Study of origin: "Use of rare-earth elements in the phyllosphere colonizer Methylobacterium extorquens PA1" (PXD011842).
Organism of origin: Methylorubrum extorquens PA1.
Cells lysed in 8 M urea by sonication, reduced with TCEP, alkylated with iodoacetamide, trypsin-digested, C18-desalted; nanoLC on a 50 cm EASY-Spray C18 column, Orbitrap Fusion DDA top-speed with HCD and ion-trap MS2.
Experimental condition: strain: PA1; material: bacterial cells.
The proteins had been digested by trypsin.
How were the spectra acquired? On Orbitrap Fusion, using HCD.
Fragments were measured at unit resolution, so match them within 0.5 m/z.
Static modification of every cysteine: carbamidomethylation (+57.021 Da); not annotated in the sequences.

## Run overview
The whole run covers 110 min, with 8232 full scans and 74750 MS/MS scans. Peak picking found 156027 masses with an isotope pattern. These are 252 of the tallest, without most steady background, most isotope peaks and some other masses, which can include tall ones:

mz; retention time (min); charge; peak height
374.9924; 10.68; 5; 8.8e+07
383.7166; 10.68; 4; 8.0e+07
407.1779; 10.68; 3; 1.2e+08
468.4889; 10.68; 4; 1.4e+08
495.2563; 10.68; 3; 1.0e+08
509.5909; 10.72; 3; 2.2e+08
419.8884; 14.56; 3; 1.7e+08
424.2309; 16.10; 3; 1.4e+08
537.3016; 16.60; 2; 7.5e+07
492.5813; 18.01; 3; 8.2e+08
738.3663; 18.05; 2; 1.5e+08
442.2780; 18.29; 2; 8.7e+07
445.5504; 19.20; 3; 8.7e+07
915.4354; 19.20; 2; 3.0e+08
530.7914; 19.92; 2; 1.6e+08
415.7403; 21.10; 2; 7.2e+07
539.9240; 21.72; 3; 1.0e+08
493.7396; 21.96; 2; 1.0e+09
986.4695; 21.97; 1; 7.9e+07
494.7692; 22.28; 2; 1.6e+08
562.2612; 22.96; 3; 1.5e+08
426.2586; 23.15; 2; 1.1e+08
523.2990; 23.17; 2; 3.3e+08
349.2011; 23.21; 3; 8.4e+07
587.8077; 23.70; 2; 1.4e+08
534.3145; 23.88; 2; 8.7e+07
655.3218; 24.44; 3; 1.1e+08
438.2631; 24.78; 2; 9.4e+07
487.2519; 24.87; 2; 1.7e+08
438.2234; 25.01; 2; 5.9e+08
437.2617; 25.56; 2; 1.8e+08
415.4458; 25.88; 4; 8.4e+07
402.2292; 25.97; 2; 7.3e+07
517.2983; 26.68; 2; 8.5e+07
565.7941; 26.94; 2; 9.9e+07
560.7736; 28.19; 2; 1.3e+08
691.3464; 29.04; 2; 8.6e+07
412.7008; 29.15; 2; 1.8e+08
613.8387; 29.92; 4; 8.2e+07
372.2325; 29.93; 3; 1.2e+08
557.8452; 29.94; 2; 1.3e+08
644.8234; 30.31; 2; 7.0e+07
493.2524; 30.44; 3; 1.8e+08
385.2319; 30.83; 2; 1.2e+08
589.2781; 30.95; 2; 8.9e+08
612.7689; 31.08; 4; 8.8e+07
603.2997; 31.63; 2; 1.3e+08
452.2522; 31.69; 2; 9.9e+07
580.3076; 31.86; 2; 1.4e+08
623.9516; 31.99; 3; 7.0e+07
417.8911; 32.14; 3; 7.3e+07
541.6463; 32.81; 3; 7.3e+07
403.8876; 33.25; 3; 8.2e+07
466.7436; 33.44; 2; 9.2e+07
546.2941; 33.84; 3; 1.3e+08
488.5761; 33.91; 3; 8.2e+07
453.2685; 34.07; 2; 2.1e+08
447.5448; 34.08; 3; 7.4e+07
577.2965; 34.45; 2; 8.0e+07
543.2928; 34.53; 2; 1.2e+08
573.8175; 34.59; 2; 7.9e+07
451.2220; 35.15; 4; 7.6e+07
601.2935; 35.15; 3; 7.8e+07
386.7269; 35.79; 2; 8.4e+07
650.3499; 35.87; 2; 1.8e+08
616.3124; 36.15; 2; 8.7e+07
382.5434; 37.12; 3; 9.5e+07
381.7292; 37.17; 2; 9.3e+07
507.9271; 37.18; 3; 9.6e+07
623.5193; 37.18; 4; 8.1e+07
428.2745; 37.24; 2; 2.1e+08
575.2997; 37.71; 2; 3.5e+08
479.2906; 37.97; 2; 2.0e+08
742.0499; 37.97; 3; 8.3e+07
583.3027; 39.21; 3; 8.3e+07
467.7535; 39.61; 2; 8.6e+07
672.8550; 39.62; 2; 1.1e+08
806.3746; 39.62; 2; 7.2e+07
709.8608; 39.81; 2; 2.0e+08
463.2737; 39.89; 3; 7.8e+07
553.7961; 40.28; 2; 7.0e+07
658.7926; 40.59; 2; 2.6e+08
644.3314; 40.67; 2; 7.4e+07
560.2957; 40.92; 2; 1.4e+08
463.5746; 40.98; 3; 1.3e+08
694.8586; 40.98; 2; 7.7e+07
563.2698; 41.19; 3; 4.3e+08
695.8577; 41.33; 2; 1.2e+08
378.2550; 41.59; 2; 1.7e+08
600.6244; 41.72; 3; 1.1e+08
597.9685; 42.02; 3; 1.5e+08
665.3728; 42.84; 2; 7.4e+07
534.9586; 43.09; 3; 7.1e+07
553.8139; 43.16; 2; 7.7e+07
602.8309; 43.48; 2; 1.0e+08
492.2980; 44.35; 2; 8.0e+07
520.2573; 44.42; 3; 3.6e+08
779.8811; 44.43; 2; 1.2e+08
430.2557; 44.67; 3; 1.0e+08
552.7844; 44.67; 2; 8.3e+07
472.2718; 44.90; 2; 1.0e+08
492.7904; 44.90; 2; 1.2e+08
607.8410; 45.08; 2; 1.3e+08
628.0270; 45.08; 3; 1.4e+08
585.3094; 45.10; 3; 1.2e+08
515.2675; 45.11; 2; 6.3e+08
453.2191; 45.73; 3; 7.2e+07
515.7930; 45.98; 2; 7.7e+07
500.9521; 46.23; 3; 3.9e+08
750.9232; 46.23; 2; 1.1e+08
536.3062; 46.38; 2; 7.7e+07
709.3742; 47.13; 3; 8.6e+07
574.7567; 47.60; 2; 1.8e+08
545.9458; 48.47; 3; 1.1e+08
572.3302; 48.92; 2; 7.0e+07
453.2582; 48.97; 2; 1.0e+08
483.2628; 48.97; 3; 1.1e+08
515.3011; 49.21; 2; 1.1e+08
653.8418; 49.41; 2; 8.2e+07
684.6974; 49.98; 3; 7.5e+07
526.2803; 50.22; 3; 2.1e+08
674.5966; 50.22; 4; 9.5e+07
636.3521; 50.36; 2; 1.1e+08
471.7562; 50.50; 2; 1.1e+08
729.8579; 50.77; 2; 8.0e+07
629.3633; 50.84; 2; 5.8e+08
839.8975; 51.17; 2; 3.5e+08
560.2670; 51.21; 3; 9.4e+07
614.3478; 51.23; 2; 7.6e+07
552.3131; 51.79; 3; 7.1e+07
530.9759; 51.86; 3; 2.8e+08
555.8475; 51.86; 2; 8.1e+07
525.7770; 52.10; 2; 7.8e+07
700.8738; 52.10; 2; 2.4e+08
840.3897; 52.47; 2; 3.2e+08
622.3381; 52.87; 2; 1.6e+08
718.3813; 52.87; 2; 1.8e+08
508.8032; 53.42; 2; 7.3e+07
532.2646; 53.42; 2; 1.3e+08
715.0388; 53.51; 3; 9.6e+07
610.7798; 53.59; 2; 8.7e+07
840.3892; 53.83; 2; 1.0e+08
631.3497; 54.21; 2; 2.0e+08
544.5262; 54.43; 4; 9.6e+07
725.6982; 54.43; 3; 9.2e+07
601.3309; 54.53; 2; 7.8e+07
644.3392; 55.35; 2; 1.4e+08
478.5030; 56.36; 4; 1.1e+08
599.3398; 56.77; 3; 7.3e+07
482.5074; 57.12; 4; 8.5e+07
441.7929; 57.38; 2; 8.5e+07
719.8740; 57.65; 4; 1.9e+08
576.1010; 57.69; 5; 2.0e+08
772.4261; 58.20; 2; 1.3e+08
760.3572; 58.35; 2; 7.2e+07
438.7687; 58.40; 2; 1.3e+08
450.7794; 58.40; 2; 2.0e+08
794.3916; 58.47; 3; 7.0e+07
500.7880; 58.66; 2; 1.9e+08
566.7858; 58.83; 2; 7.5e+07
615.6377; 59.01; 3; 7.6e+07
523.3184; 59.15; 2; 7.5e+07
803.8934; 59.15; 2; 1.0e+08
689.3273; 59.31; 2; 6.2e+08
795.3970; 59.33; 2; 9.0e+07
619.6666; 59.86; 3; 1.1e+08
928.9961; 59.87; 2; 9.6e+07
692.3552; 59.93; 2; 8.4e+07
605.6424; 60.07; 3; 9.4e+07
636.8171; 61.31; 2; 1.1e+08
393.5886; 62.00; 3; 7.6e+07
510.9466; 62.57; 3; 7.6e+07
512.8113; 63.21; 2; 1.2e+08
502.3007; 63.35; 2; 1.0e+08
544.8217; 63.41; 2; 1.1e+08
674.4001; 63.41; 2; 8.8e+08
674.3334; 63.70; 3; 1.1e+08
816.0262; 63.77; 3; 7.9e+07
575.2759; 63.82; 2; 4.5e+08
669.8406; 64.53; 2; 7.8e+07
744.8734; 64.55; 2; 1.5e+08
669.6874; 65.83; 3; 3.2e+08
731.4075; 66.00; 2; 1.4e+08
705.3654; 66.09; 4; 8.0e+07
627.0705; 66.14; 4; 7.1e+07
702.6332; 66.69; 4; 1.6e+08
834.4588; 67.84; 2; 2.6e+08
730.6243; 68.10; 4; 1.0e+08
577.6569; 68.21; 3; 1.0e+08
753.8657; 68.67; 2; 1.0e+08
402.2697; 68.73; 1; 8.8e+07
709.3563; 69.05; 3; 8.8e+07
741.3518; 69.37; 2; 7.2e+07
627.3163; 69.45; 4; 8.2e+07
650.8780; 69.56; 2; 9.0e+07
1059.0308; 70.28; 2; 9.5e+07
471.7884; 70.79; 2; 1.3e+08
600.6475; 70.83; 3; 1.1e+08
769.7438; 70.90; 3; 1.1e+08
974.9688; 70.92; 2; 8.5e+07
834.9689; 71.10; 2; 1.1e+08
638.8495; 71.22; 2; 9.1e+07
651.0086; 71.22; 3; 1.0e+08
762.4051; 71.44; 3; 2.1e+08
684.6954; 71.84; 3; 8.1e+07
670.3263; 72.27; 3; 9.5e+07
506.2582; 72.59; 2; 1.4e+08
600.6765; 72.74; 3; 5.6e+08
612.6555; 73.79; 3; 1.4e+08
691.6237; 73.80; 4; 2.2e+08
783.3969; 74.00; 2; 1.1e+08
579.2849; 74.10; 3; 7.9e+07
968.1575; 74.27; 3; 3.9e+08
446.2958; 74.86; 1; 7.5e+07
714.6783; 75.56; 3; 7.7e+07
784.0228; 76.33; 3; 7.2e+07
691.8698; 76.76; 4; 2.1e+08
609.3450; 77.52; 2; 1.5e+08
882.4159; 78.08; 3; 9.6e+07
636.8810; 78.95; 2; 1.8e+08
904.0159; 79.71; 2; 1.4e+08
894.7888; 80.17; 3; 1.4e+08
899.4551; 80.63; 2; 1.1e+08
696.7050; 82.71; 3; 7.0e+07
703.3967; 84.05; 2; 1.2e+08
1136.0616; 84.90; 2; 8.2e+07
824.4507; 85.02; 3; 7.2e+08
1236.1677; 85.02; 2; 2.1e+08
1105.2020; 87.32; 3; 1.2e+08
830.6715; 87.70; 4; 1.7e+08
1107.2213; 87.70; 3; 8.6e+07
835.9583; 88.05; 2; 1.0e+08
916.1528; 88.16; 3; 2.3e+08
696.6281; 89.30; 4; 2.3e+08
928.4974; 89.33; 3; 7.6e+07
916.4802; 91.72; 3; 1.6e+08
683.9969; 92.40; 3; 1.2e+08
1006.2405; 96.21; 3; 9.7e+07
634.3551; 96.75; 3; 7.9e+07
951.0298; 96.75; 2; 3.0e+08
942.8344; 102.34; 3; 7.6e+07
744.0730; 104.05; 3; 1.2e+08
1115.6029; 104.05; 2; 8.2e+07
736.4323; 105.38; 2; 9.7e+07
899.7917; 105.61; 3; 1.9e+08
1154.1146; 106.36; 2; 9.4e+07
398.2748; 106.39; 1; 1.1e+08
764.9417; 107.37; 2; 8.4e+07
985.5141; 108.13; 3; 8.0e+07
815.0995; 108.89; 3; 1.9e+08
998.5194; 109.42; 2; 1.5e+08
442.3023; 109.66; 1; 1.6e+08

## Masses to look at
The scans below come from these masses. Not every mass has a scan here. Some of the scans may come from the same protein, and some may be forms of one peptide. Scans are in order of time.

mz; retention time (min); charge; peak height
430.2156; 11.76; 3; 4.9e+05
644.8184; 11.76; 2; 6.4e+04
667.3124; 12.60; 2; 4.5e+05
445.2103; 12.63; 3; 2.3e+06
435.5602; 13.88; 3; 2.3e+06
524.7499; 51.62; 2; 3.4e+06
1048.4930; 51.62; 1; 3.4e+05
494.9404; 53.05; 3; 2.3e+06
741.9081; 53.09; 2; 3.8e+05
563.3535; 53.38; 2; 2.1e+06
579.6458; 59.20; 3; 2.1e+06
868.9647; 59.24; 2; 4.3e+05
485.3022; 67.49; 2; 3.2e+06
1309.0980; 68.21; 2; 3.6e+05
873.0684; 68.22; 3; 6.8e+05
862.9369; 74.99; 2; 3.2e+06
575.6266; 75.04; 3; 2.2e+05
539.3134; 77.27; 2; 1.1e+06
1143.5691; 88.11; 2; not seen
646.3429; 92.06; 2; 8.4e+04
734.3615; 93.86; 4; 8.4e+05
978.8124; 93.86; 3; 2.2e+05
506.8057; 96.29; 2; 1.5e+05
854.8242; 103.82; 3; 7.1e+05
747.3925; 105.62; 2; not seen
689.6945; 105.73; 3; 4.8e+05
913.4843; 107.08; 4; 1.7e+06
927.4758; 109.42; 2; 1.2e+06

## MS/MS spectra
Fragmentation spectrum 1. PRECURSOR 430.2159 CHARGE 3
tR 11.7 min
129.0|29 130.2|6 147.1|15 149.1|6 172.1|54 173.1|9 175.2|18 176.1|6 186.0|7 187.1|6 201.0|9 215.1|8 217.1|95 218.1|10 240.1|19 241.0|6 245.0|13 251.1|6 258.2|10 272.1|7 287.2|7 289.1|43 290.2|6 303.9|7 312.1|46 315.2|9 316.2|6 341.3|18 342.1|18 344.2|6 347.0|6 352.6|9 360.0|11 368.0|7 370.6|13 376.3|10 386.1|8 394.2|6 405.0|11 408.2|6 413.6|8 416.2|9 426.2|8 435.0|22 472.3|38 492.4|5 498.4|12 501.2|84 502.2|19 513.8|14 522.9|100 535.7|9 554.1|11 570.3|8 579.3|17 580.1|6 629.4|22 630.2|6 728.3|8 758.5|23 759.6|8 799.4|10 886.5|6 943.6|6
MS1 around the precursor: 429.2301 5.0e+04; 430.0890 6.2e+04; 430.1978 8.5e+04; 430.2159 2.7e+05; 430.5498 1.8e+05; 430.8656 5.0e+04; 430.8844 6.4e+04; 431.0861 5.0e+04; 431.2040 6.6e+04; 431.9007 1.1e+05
Explained peaks:
m/z 175.2: y1
m/z 215.1: y2-NH3
m/z 217.1: a2
m/z 245.0: b2
m/z 251.1: y5²⁺
m/z 272.1: y3-NH3
m/z 289.1: y3
m/z 315.2: y6²⁺ or y9³⁺
m/z 472.3: y9²⁺
m/z 501.2: y5
m/z 502.2: y5 M+1
m/z 513.8: y10-H2O²⁺
m/z 522.9: y10²⁺
m/z 570.3: y11-H2O²⁺
m/z 579.3: y11²⁺
m/z 629.4: y6
m/z 630.2: y6 M+1
m/z 758.5: y7
m/z 759.6: y7 M+1
m/z 886.5: y8
m/z 943.6: y9
Leading candidate: MITGQEKPDGGR
Probability: 99%
Other contenders: none

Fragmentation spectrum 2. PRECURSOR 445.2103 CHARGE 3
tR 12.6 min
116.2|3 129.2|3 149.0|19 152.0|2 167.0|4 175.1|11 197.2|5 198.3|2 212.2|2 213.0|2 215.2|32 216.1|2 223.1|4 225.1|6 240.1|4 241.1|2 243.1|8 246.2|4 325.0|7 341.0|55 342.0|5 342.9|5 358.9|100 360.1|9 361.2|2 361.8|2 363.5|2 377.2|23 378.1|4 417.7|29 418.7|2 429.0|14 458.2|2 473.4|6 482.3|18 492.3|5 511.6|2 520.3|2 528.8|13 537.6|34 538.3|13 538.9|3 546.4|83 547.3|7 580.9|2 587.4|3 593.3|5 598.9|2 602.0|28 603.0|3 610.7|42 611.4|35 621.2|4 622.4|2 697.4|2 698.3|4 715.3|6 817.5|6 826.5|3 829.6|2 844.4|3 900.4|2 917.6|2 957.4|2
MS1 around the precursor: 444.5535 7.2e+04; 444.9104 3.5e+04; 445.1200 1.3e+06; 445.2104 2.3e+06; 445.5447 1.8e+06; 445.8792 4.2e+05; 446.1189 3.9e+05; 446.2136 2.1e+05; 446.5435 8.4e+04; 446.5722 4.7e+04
Explained peaks:
m/z 175.1: y1
m/z 215.2: a2
m/z 225.1: b2-H2O
m/z 243.1: b2
m/z 246.2: y2
m/z 377.2: y3
m/z 378.1: y3 M+1
m/z 417.7: y7²⁺
m/z 482.3: y8²⁺
m/z 492.3: y4
m/z 546.4: y9²⁺
m/z 602.0: y10-H2O²⁺
m/z 610.7: y10²⁺
m/z 621.2: y5
m/z 957.4: b8
Leading candidate: LEQEGREDMAR
Probability: 99%
Other contenders: none

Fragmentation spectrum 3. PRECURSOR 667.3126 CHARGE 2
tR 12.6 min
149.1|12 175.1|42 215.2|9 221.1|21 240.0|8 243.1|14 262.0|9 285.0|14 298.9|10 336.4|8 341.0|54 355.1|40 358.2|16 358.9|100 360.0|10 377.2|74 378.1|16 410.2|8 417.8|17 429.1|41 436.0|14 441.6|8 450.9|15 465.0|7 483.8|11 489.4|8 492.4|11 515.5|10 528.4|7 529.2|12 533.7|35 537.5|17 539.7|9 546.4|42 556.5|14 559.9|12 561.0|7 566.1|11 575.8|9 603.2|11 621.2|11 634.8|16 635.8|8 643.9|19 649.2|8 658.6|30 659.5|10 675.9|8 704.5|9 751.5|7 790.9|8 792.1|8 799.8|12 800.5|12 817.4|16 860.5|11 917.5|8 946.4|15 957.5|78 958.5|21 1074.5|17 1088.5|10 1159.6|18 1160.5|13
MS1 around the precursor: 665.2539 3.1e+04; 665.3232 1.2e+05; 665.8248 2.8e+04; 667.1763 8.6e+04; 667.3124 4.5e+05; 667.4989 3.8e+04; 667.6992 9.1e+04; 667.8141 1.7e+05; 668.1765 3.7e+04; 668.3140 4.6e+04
Same neutral mass as scan 2, in a different charge state and at about the same time. Shared peaks include that scan's b2, b8, y1, y3, y5, y7²⁺ and y9²⁺.
Explained peaks:
m/z 175.1: y1
m/z 215.2: a2
m/z 243.1: b2
m/z 377.2: y3
m/z 378.1: y3 M+1
m/z 417.8: y7²⁺
m/z 546.4: y9²⁺
m/z 621.2: y5
m/z 658.6: p-H2O²⁺
m/z 946.4: y8-NH3
m/z 957.5: b8
m/z 958.5: b8 M+1
m/z 1074.5: y9-NH3
m/z 1088.5: b9
m/z 1159.6: b10
m/z 1160.5: b10 M+1
Leading candidate: LEQEGREDMAR
Probability: 99%
Other contenders: none

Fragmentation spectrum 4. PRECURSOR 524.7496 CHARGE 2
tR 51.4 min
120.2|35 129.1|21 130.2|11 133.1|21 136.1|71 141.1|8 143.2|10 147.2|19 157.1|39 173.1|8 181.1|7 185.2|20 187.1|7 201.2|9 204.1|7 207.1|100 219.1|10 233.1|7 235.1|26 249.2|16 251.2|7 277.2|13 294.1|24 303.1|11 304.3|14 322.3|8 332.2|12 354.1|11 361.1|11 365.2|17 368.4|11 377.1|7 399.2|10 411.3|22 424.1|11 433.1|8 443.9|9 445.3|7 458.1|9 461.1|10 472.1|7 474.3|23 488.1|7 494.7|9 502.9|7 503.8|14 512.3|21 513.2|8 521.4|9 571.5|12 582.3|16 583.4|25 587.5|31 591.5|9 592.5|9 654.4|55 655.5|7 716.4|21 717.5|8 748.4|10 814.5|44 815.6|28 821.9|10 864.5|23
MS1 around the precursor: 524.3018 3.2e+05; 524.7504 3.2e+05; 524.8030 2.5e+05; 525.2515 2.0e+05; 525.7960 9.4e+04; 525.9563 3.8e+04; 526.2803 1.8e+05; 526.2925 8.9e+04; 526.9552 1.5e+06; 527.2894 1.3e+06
Explained peaks:
m/z 120.2: F immonium
m/z 129.1: y1-H2O
m/z 136.1: Y immonium
m/z 147.2: y1
m/z 207.1: a2
m/z 235.1: b2
m/z 294.1: y2
m/z 365.2: y3
m/z 377.1: b3-H2O
m/z 512.3: y4
m/z 513.2: y4 M+1
m/z 583.4: y5
m/z 654.4: y6
m/z 655.5: y6 M+1
m/z 814.5: y7
m/z 815.6: y7 M+1
Leading candidate: AYCAAFAFK
Probability: 99%
Other contenders: none

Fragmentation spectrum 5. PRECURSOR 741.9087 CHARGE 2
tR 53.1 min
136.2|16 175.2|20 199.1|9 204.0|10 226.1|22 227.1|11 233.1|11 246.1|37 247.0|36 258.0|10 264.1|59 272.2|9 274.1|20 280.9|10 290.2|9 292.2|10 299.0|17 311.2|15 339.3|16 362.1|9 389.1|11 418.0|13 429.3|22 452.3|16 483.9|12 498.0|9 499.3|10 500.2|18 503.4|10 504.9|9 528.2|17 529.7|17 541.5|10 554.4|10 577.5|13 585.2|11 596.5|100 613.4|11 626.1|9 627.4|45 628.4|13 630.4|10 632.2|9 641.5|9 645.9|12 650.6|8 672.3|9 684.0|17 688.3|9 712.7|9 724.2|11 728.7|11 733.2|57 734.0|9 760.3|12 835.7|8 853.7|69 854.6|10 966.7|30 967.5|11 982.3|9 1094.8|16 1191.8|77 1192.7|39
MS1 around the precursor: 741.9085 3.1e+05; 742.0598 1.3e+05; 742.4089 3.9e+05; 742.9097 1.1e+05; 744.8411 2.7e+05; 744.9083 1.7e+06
Explained peaks:
m/z 136.2: Y immonium
m/z 175.2: y1
m/z 264.1: a2
m/z 272.2: y2-H2O
m/z 274.1: b2-H2O
m/z 290.2: y2
m/z 292.2: b2
m/z 429.3: b4-NH3
m/z 483.9: y8²⁺
m/z 499.3: b5-H2O
m/z 500.2: b5-NH3
m/z 528.2: y4
m/z 596.5: y11²⁺
m/z 613.4: b6-NH3
m/z 627.4: y5
m/z 628.4: y5 M+1
m/z 630.4: b6
m/z 733.2: p-H2O²⁺
m/z 853.7: y7
m/z 854.6: y7 M+1
m/z 966.7: y8
m/z 967.5: y8 M+1
m/z 1094.8: y10
m/z 1191.8: y11
m/z 1192.7: y11 M+1
Leading candidate: QYPGAILIVTHDR
Probability: 99%
Other contenders: none

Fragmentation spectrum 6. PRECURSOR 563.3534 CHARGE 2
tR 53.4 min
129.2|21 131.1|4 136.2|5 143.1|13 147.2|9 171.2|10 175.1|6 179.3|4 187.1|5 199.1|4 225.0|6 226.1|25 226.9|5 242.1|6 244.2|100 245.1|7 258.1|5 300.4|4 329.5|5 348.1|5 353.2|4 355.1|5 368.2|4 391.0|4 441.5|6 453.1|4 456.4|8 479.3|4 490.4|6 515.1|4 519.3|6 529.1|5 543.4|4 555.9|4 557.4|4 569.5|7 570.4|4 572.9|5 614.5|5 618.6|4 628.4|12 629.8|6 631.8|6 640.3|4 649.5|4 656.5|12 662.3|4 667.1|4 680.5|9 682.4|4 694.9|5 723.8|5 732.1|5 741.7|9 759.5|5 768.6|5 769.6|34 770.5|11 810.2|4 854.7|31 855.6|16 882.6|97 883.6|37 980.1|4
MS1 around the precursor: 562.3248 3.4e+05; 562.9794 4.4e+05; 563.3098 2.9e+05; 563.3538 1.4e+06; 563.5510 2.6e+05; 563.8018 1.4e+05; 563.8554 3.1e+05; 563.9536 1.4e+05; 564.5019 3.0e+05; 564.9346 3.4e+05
Explained peaks:
m/z 129.2: a1 or y1-H2O
m/z 147.2: y1
m/z 244.2: y2
m/z 557.4: y5
m/z 569.5: b5
m/z 628.4: a6
m/z 656.5: b6
m/z 769.6: b7
m/z 770.5: b7 M+1
m/z 854.7: a8
m/z 882.6: b8
m/z 883.6: b8 M+1
Leading candidate: RLGIESIIPK
Probability: 70%
Other contenders: none

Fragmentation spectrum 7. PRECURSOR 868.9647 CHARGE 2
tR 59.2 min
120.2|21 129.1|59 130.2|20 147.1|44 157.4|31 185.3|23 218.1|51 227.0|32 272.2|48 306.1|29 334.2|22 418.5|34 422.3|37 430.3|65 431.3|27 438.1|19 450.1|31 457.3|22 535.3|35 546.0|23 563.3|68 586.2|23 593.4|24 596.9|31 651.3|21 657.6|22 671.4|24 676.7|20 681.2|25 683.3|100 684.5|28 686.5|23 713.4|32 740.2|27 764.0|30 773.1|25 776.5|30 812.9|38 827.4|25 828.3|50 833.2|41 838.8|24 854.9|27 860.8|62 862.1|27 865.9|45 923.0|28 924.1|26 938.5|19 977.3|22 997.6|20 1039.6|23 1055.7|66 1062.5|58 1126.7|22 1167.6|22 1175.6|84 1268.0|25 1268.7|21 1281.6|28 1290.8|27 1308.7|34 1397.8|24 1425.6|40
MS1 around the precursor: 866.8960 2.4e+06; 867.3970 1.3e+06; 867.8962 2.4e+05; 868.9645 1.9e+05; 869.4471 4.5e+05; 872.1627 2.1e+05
Explained peaks:
m/z 120.2: F immonium
m/z 129.1: y1-H2O
m/z 147.1: y1
m/z 218.1: y2
m/z 430.3: y4
m/z 593.4: y5
m/z 683.3: b6
m/z 684.5: b6 M+1
m/z 740.2: y6
m/z 827.4: y7
m/z 860.8: p-NH3²⁺
m/z 997.6: b9
m/z 1126.7: b10-H2O
m/z 1290.8: b11-NH3
Leading candidate: KVLENVNLSFYPDAK
Probability: 99%
Other contenders: none

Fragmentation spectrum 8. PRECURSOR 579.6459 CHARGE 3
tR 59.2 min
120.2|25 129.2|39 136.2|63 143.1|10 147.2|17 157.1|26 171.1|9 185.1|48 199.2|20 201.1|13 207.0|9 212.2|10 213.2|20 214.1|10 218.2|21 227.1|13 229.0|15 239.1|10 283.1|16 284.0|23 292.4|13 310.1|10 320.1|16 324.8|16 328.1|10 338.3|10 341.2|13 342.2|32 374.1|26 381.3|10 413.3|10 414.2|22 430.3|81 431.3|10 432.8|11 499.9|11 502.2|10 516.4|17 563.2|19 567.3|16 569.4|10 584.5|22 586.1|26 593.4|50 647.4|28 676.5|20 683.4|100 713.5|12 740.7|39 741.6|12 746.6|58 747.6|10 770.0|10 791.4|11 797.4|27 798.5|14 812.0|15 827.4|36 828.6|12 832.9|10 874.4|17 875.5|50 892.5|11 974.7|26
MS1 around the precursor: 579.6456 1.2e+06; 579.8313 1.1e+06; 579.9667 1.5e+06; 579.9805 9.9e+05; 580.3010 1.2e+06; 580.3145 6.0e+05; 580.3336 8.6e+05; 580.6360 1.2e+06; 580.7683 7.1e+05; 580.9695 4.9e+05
Same neutral mass as scan 7, in a different charge state and at about the same time. Recurring here: that scan's b6, y1, y2, y4, y5 and y7.
Explained peaks:
m/z 120.2: F immonium
m/z 129.2: y1-H2O
m/z 136.2: Y immonium
m/z 147.2: y1
m/z 171.1: b3²⁺
m/z 218.2: y2
m/z 341.2: b3
m/z 342.2: b6²⁺
m/z 413.3: y4-NH3
m/z 414.2: y7²⁺
m/z 430.3: y4
m/z 431.3: y4 M+1
m/z 567.3: b5-NH3
m/z 584.5: b5
m/z 593.4: y5
m/z 683.4: b6
m/z 740.7: y6
m/z 741.6: y6 M+1
m/z 797.4: b7
m/z 798.5: b7 M+1
m/z 827.4: y7
m/z 828.6: y7 M+1
Leading candidate: KVLENVNLSFYPDAK
Probability: 99%
Other contenders: none

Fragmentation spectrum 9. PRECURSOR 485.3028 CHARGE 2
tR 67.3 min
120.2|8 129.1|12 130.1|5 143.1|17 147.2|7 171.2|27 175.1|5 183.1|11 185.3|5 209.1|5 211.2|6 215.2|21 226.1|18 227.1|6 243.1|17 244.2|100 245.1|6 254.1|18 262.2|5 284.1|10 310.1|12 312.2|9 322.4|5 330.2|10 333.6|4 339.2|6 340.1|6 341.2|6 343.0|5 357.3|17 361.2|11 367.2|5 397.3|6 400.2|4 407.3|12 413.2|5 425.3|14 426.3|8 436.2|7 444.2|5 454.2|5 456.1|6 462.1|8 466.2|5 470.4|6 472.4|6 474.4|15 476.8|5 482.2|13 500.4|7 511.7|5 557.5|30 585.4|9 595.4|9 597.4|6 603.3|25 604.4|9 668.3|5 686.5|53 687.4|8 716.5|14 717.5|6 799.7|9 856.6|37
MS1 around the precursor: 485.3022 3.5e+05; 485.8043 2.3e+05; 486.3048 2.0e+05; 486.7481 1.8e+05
Explained peaks:
m/z 129.1: y1-H2O
m/z 143.1: a2
m/z 147.2: y1
m/z 171.2: b2
m/z 226.1: y2-H2O
m/z 244.2: y2
m/z 339.2: y3-H2O
m/z 357.3: y3
m/z 413.2: b4
m/z 470.4: y4
m/z 500.4: b5
m/z 557.5: y5
m/z 585.4: a6
m/z 595.4: b6-H2O
m/z 668.3: y6-H2O
m/z 686.5: y6
m/z 687.4: y6 M+1
m/z 856.6: y8
Leading candidate: LGIESIIPK
Probability: 99%
Other contenders: none

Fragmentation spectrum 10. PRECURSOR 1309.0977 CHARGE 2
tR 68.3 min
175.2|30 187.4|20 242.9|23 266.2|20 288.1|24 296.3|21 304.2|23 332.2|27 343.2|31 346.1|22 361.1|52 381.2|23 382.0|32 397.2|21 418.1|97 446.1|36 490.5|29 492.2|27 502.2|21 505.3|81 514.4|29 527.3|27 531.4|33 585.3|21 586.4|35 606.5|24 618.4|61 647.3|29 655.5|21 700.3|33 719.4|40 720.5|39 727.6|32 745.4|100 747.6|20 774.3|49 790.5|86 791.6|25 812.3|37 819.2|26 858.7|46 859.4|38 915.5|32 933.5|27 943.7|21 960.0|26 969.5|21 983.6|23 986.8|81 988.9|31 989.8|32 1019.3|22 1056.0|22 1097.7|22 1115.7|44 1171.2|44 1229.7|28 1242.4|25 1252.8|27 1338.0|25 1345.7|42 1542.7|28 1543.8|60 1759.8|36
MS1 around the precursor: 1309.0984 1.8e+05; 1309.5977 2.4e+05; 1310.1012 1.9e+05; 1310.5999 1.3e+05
Explained peaks:
m/z 175.2: y1
m/z 304.2: y2
m/z 343.2: b3
m/z 361.1: y3
m/z 397.2: b4-NH3
m/z 418.1: y4
m/z 505.3: y5
m/z 527.3: b5-H2O
m/z 618.4: y6
m/z 719.4: y7
m/z 745.4: b7
m/z 790.5: y8
m/z 791.6: y8 M+1
m/z 858.7: b8
m/z 915.5: b9
m/z 1097.7: y11-NH3
m/z 1542.7: y15
m/z 1759.8: y17
Leading candidate: VDQAMEALGCPSDEQPVATLSGGER
Probability: 99%
Other contenders: none

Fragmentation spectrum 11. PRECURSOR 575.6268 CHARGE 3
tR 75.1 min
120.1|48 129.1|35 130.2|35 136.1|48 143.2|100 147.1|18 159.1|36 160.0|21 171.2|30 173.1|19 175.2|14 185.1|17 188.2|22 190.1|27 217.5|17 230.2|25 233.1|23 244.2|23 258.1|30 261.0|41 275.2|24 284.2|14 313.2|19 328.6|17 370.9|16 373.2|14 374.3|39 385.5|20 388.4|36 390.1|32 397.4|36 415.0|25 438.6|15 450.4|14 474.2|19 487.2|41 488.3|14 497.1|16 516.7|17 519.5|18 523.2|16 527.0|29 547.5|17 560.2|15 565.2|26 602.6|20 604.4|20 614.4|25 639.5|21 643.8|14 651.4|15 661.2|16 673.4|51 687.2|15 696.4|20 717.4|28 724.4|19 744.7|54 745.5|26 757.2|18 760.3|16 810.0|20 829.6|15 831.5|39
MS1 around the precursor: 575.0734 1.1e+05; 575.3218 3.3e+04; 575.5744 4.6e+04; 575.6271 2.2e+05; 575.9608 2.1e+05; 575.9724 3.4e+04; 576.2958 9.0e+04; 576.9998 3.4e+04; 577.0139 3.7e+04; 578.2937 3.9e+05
Explained peaks:
m/z 129.1: y1-H2O
m/z 136.1: Y immonium
m/z 143.2: a2
m/z 147.1: y1
m/z 159.1: W immonium
m/z 171.2: b2
m/z 258.1: y2-NH3
m/z 275.2: y2
m/z 374.3: y3
m/z 487.2: y4
m/z 488.3: y4 M+1
m/z 527.0: b10²⁺
m/z 560.2: b5
m/z 673.4: y5
m/z 744.7: y6
m/z 745.5: y6 M+1
m/z 831.5: y7
Leading candidate: GIPYEGNYSAWLVQK
Probability: 99%
Other contenders: none

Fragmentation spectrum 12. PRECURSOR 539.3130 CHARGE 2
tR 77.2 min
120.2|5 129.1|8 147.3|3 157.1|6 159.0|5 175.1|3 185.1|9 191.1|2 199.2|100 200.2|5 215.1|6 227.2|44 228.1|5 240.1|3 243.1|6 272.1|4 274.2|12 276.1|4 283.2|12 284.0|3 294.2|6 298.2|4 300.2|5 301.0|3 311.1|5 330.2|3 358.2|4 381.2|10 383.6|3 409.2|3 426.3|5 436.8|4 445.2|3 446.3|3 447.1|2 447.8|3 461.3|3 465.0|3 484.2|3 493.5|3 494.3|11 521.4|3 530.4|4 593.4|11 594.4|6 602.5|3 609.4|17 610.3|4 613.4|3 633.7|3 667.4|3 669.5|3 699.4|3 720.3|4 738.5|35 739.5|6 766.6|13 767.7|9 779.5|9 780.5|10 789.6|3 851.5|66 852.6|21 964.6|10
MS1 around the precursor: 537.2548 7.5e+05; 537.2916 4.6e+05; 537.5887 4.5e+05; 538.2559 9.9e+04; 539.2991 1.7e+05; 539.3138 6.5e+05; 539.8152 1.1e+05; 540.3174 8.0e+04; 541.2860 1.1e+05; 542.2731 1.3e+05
Explained peaks:
m/z 120.2: F immonium
m/z 129.1: y1-H2O
m/z 147.3: y1
m/z 199.2: a2
m/z 227.2: b2
m/z 294.2: y2
m/z 381.2: y3
m/z 426.3: y7²⁺
m/z 494.3: y4
m/z 530.4: p-H2O²⁺
m/z 609.4: y5
m/z 610.3: y5 M+1
m/z 669.5: a6
m/z 738.5: y6
m/z 739.5: y6 M+1
m/z 766.6: b7-H2O
m/z 851.5: y7
m/z 852.6: y7 M+1
m/z 964.6: y8
Leading candidate: LLIEDLSFK
Probability: 99%
Other contenders: none

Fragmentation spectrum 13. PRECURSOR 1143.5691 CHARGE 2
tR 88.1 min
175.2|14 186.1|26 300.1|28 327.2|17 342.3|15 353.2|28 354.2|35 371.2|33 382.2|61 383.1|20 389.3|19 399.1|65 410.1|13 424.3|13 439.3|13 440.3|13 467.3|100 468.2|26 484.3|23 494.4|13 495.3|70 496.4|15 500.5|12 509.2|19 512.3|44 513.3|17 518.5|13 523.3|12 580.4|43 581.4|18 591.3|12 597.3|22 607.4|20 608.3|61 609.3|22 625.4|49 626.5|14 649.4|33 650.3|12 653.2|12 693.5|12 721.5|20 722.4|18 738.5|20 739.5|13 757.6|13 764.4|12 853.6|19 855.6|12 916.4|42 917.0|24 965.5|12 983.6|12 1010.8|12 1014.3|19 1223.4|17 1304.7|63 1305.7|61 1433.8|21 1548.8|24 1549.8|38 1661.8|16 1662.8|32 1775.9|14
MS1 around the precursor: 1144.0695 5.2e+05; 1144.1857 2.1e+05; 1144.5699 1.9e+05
Explained peaks:
m/z 175.2: y1
m/z 186.1: b3
m/z 300.1: b4
m/z 371.2: a5
m/z 382.2: b5-NH3
m/z 383.1: b5-NH3 M+1
m/z 389.3: y3
m/z 399.1: b5
m/z 484.3: a6
m/z 494.4: b6-H2O
m/z 495.3: b6-NH3
m/z 496.4: b6-NH3 M+1
m/z 512.3: b6
m/z 513.3: b6 M+1
m/z 518.5: y4
m/z 597.3: a7
m/z 607.4: b7-H2O
m/z 608.3: b7-NH3
m/z 609.3: b7-NH3 M+1
m/z 625.4: b7
m/z 626.5: b7 M+1
m/z 649.4: y5
m/z 650.3: y5 M+1
m/z 721.5: b8-NH3
m/z 738.5: b8
m/z 764.4: y6
m/z 853.6: b9
m/z 965.5: b10-NH3
m/z 1304.7: y11
m/z 1305.7: y11 M+1
m/z 1433.8: y12
m/z 1548.8: y13
m/z 1661.8: y14
Leading candidate: GGANVLLLDEPTNDLDMETLR
Probability: 99%
Other contenders: none

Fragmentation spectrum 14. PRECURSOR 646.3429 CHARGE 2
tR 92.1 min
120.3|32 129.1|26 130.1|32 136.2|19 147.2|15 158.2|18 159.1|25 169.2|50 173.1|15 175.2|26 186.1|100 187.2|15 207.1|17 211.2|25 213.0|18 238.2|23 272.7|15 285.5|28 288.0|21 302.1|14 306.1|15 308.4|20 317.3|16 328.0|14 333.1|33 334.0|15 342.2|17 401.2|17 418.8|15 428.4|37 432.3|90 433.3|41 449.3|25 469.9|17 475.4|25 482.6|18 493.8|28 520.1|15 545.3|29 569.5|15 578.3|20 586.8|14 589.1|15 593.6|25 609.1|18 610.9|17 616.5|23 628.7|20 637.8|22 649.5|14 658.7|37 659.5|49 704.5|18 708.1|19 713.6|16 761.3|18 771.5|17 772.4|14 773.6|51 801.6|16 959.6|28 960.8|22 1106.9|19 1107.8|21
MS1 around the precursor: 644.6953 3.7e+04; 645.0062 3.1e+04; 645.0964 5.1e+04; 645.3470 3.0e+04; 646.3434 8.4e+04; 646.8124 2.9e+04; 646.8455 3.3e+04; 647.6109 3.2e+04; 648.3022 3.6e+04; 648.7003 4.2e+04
Explained peaks:
m/z 120.3: F immonium
m/z 158.2: a2 or y1-NH3
m/z 159.1: W immonium
m/z 169.2: b2-NH3
m/z 175.2: y1
m/z 186.1: b2
m/z 288.0: y2
m/z 333.1: b3
m/z 432.3: y4
m/z 545.3: y5
m/z 658.7: y6
m/z 773.6: y7
m/z 959.6: y8
Leading candidate: GQFWDLIGSIR
Probability: 99%
Other contenders: none

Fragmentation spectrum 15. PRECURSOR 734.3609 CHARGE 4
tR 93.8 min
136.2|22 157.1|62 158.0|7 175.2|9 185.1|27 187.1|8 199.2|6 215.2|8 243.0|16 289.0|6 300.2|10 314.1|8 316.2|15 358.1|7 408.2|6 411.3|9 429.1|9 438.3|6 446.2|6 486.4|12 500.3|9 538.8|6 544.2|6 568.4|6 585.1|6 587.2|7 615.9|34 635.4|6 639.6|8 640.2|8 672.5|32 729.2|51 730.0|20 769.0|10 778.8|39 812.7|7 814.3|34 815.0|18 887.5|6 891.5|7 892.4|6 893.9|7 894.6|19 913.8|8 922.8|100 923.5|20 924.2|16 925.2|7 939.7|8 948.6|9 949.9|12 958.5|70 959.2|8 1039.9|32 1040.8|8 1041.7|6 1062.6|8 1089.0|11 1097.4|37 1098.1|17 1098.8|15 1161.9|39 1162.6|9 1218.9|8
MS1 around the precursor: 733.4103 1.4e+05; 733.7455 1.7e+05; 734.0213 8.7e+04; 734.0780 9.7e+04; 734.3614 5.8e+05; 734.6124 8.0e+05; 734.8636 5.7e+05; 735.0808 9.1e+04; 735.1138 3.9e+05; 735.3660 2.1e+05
Explained peaks:
m/z 136.2: Y immonium
m/z 157.1: a2 or y1-H2O
m/z 175.2: y1
m/z 185.1: b2
m/z 215.2: b4²⁺
m/z 289.0: y2
m/z 314.1: b3
m/z 411.3: b4-H2O
m/z 429.1: b4
m/z 446.2: y6²⁺
m/z 500.3: b5
m/z 615.9: y9²⁺
m/z 672.5: y10²⁺
m/z 729.2: y11²⁺
m/z 778.8: y12²⁺
m/z 812.7: y20³⁺
m/z 814.3: y13²⁺
m/z 887.5: b17-H2O²⁺
m/z 891.5: y6
m/z 893.9: y14²⁺
m/z 922.8: y15²⁺
m/z 958.5: y16²⁺
m/z 1039.9: y17²⁺
m/z 1097.4: y18²⁺
m/z 1161.9: y19²⁺
Leading candidate: ALEDALEDYAGCAVIISHDRWFLNR
Probability: 99%
Other contenders: none

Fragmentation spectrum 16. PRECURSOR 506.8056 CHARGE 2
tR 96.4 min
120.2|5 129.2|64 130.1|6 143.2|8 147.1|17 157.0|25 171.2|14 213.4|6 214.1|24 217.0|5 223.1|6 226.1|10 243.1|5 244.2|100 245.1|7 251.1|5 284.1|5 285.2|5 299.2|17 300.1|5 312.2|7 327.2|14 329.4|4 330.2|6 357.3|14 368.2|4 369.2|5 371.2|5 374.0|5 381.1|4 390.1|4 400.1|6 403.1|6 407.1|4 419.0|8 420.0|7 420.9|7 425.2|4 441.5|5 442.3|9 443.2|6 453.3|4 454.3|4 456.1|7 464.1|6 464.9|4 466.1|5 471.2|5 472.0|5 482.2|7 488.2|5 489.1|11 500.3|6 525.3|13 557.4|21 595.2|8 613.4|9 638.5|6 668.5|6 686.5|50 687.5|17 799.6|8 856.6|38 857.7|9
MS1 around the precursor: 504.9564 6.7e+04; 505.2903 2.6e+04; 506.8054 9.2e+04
Compared with scan 9, this peptide measures about 43.01 Da heavier. The peaks in common include scan 9's y1, y2, y3, y5, y6 and y8. Shifted by that mass: that scan's b2 to 214.1.
Explained peaks:
m/z 129.2: a1
m/z 147.1: y1
m/z 157.0: b1
m/z 214.1: b2
m/z 226.1: y2-H2O
m/z 244.2: y2
m/z 299.2: a3
m/z 327.2: b3
m/z 357.3: y3
m/z 453.3: y4-NH3
m/z 525.3: b5-H2O
m/z 557.4: y5
m/z 638.5: b6-H2O
m/z 668.5: y6-H2O
m/z 686.5: y6
m/z 687.5: y6 M+1
m/z 856.6: y8
m/z 857.7: y8 M+1
Leading candidate: [Carbamyl]-LGIESIIPK
Probability: 90%
Other contenders: none

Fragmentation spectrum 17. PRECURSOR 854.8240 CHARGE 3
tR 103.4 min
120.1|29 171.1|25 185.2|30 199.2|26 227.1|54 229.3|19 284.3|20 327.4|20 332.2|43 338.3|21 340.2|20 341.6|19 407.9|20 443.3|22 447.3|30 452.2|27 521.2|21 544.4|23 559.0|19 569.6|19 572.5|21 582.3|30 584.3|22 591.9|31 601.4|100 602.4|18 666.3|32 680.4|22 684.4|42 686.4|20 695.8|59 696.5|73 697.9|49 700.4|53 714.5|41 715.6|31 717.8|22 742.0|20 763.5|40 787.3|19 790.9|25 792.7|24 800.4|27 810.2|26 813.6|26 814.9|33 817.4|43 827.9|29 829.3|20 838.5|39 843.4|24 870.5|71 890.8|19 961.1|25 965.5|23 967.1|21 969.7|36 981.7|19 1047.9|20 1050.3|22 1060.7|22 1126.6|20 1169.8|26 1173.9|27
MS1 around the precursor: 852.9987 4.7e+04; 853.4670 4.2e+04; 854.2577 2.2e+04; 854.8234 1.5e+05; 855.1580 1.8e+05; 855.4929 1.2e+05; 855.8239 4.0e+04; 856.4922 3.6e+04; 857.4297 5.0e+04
Explained peaks:
m/z 120.1: F immonium
m/z 199.2: a2
m/z 227.1: b2
m/z 332.2: y4
m/z 447.3: y5
m/z 544.4: y6
m/z 584.3: y7-NH3 or b5
m/z 601.4: y7
m/z 602.4: y7 M+1
m/z 695.8: y16²⁺
m/z 714.5: y8
m/z 742.0: y23³⁺
m/z 813.6: y9
m/z 817.4: y25³⁺
m/z 870.5: y10
m/z 969.7: y11
m/z 981.7: b19²⁺
m/z 1047.9: y22²⁺
Leading candidate: LLIEDLSFKLPPGGIVGVIGPN[Deamidated]GAGK
Probability: 98%
Other contenders: none

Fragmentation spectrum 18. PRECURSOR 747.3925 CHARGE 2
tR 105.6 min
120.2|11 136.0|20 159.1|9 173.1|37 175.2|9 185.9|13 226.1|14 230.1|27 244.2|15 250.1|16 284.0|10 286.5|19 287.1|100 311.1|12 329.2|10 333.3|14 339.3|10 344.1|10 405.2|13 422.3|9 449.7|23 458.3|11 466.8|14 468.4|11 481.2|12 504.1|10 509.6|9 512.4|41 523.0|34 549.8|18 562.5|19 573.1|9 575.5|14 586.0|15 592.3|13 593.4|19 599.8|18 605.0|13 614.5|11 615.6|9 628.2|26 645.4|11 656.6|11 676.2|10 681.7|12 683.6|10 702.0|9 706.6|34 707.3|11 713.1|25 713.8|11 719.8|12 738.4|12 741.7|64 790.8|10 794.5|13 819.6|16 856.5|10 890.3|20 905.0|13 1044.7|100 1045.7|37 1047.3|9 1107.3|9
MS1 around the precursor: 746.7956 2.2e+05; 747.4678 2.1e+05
Explained peaks: none made
Leading candidate: none found

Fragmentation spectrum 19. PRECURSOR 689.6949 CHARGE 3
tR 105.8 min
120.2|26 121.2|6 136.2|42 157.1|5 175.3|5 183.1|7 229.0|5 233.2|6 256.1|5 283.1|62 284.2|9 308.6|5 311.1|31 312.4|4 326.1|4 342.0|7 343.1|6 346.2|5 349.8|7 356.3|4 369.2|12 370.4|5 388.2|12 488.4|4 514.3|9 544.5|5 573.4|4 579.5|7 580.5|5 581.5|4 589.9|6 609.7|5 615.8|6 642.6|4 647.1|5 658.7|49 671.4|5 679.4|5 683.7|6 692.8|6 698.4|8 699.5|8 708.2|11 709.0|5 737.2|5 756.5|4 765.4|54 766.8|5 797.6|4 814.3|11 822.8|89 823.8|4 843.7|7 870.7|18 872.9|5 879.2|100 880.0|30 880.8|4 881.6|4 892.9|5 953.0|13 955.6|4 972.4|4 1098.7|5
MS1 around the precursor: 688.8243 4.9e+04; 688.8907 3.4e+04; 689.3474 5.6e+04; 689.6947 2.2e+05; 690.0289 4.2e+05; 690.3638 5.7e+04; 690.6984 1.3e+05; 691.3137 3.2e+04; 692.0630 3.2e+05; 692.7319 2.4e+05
Explained peaks:
m/z 120.2: F immonium
m/z 136.2: Y immonium
m/z 157.1: y1-H2O
m/z 175.3: y1
m/z 283.1: a2
m/z 311.1: b2
m/z 388.2: y3
m/z 579.5: y9²⁺
m/z 658.7: y11²⁺
m/z 708.2: y12²⁺
m/z 765.4: y13²⁺
m/z 822.8: y14²⁺
m/z 879.2: y15²⁺
m/z 953.0: y16²⁺
Leading candidate: YFLDNVTGWILELDRGR
Probability: 98%
Other contenders: none

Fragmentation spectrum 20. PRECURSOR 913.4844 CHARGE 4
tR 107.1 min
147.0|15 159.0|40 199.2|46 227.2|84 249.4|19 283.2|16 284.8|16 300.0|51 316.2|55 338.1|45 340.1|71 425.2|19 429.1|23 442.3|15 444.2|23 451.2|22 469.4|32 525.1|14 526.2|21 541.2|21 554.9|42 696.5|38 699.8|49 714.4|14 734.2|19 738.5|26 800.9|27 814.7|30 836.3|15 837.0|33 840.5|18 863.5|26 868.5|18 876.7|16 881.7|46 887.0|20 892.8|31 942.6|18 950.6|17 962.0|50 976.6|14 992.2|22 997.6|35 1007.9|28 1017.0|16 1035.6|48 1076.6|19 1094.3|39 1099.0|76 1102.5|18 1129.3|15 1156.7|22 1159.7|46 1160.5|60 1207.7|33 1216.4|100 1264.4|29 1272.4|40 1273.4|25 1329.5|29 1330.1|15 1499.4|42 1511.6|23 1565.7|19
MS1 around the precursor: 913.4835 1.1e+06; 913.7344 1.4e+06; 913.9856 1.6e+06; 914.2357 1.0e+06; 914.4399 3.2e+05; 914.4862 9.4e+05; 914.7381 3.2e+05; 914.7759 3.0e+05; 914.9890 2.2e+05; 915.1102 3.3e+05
Explained peaks:
m/z 147.0: y1
m/z 159.0: W immonium
m/z 199.2: a2
m/z 227.2: b2
m/z 340.1: b3
m/z 526.2: b4
m/z 696.5: y6
m/z 863.5: b7-H2O
m/z 881.7: y15²⁺
m/z 976.6: b8-H2O
m/z 1102.5: y19²⁺
m/z 1159.7: y20²⁺
m/z 1216.4: y21²⁺
m/z 1272.4: y22²⁺
m/z 1329.5: y23²⁺
m/z 1511.6: y13
Leading candidate: LLLWEPELLLLDEPTNHLDAETVNWLEGHLK
Probability: 90%
Other contenders: none

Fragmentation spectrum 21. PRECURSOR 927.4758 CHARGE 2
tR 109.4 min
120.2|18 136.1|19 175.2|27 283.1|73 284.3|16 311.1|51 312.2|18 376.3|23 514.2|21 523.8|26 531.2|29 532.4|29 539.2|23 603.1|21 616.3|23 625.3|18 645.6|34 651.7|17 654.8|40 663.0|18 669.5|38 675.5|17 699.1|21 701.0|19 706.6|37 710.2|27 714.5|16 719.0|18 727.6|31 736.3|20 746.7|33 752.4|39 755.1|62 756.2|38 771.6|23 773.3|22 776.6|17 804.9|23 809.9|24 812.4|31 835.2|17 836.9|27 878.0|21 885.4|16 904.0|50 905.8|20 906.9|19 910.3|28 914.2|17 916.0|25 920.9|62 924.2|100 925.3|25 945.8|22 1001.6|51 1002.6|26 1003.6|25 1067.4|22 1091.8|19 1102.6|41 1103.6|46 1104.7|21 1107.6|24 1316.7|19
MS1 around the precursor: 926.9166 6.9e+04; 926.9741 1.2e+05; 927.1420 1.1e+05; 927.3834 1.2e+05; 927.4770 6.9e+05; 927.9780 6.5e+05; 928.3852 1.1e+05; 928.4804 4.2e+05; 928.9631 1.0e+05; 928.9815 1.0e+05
Explained peaks:
m/z 120.2: F immonium
m/z 175.2: y1
m/z 283.1: a2
m/z 311.1: b2
m/z 514.2: y4-H2O
m/z 532.4: y4
m/z 539.2: b4
m/z 625.3: a5
m/z 752.4: b6
m/z 910.3: b8
m/z 1001.6: y8
m/z 1002.6: y8 M+1
m/z 1102.6: y9
Leading candidate: YFLDNVTGWILELDR
Probability: 99%
Other contenders: none

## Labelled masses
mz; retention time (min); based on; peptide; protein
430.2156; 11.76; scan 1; MITGQEKPDGGR; ettA
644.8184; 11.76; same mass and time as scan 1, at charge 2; MITGQEKPDGGR; ettA
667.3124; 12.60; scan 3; LEQEGREDMAR; ettA
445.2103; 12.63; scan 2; LEQEGREDMAR; ettA
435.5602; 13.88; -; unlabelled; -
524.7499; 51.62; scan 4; AYCAAFAFK; ettA
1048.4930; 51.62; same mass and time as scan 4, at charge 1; AYCAAFAFK; ettA
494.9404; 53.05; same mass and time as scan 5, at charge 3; QYPGAILIVTHDR; ettA
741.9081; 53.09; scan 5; QYPGAILIVTHDR; ettA
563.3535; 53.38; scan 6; RLGIESIIPK (uncertain); ettA, if the peptide is right
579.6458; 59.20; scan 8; KVLENVNLSFYPDAK; ettA
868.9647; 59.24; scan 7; KVLENVNLSFYPDAK; ettA
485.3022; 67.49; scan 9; LGIESIIPK; ettA
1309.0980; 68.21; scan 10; VDQAMEALGCPSDEQPVATLSGGER; ettA
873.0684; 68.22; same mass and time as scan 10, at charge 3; VDQAMEALGCPSDEQPVATLSGGER; ettA
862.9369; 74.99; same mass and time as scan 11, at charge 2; GIPYEGNYSAWLVQK; ettA
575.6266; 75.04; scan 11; GIPYEGNYSAWLVQK; ettA
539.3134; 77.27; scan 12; LLIEDLSFK; ettA
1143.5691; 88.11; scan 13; GGANVLLLDEPTNDLDMETLR; ettA
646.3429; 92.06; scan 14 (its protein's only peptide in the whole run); GQFWDLIGSIR; rbbA (rests on one peptide)
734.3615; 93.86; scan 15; ALEDALEDYAGCAVIISHDRWFLNR; ettA
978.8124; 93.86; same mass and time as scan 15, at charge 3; ALEDALEDYAGCAVIISHDRWFLNR; ettA
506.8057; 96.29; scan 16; [Carbamyl]-LGIESIIPK; ettA
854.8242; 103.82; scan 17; LLIEDLSFKLPPGGIVGVIGPN[Deamidated]GAGK; ettA
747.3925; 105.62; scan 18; unlabelled; -
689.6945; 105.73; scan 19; YFLDNVTGWILELDRGR; ettA
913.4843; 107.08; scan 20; LLLWEPELLLLDEPTNHLDAETVNWLEGHLK; ettA
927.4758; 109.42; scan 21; YFLDNVTGWILELDR; ettA

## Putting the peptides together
- Scans 1, 2, 3, 4, 5, 7, 8, 9, 10, 11, 12, 13, 15, 16, 17, 19, 20 and 21: 15 peptides of Energy-dependent translational throttle protein EttA (ettA, A0A1S1P0Y7, Methylorubrum extorquens). These scans cover residues 21-35, 139-163, 171-246, 250-260, 332-357, 363-374, 421-429, 456-501 and 533-541 of its 550 residues. Scan 6 may belong here too.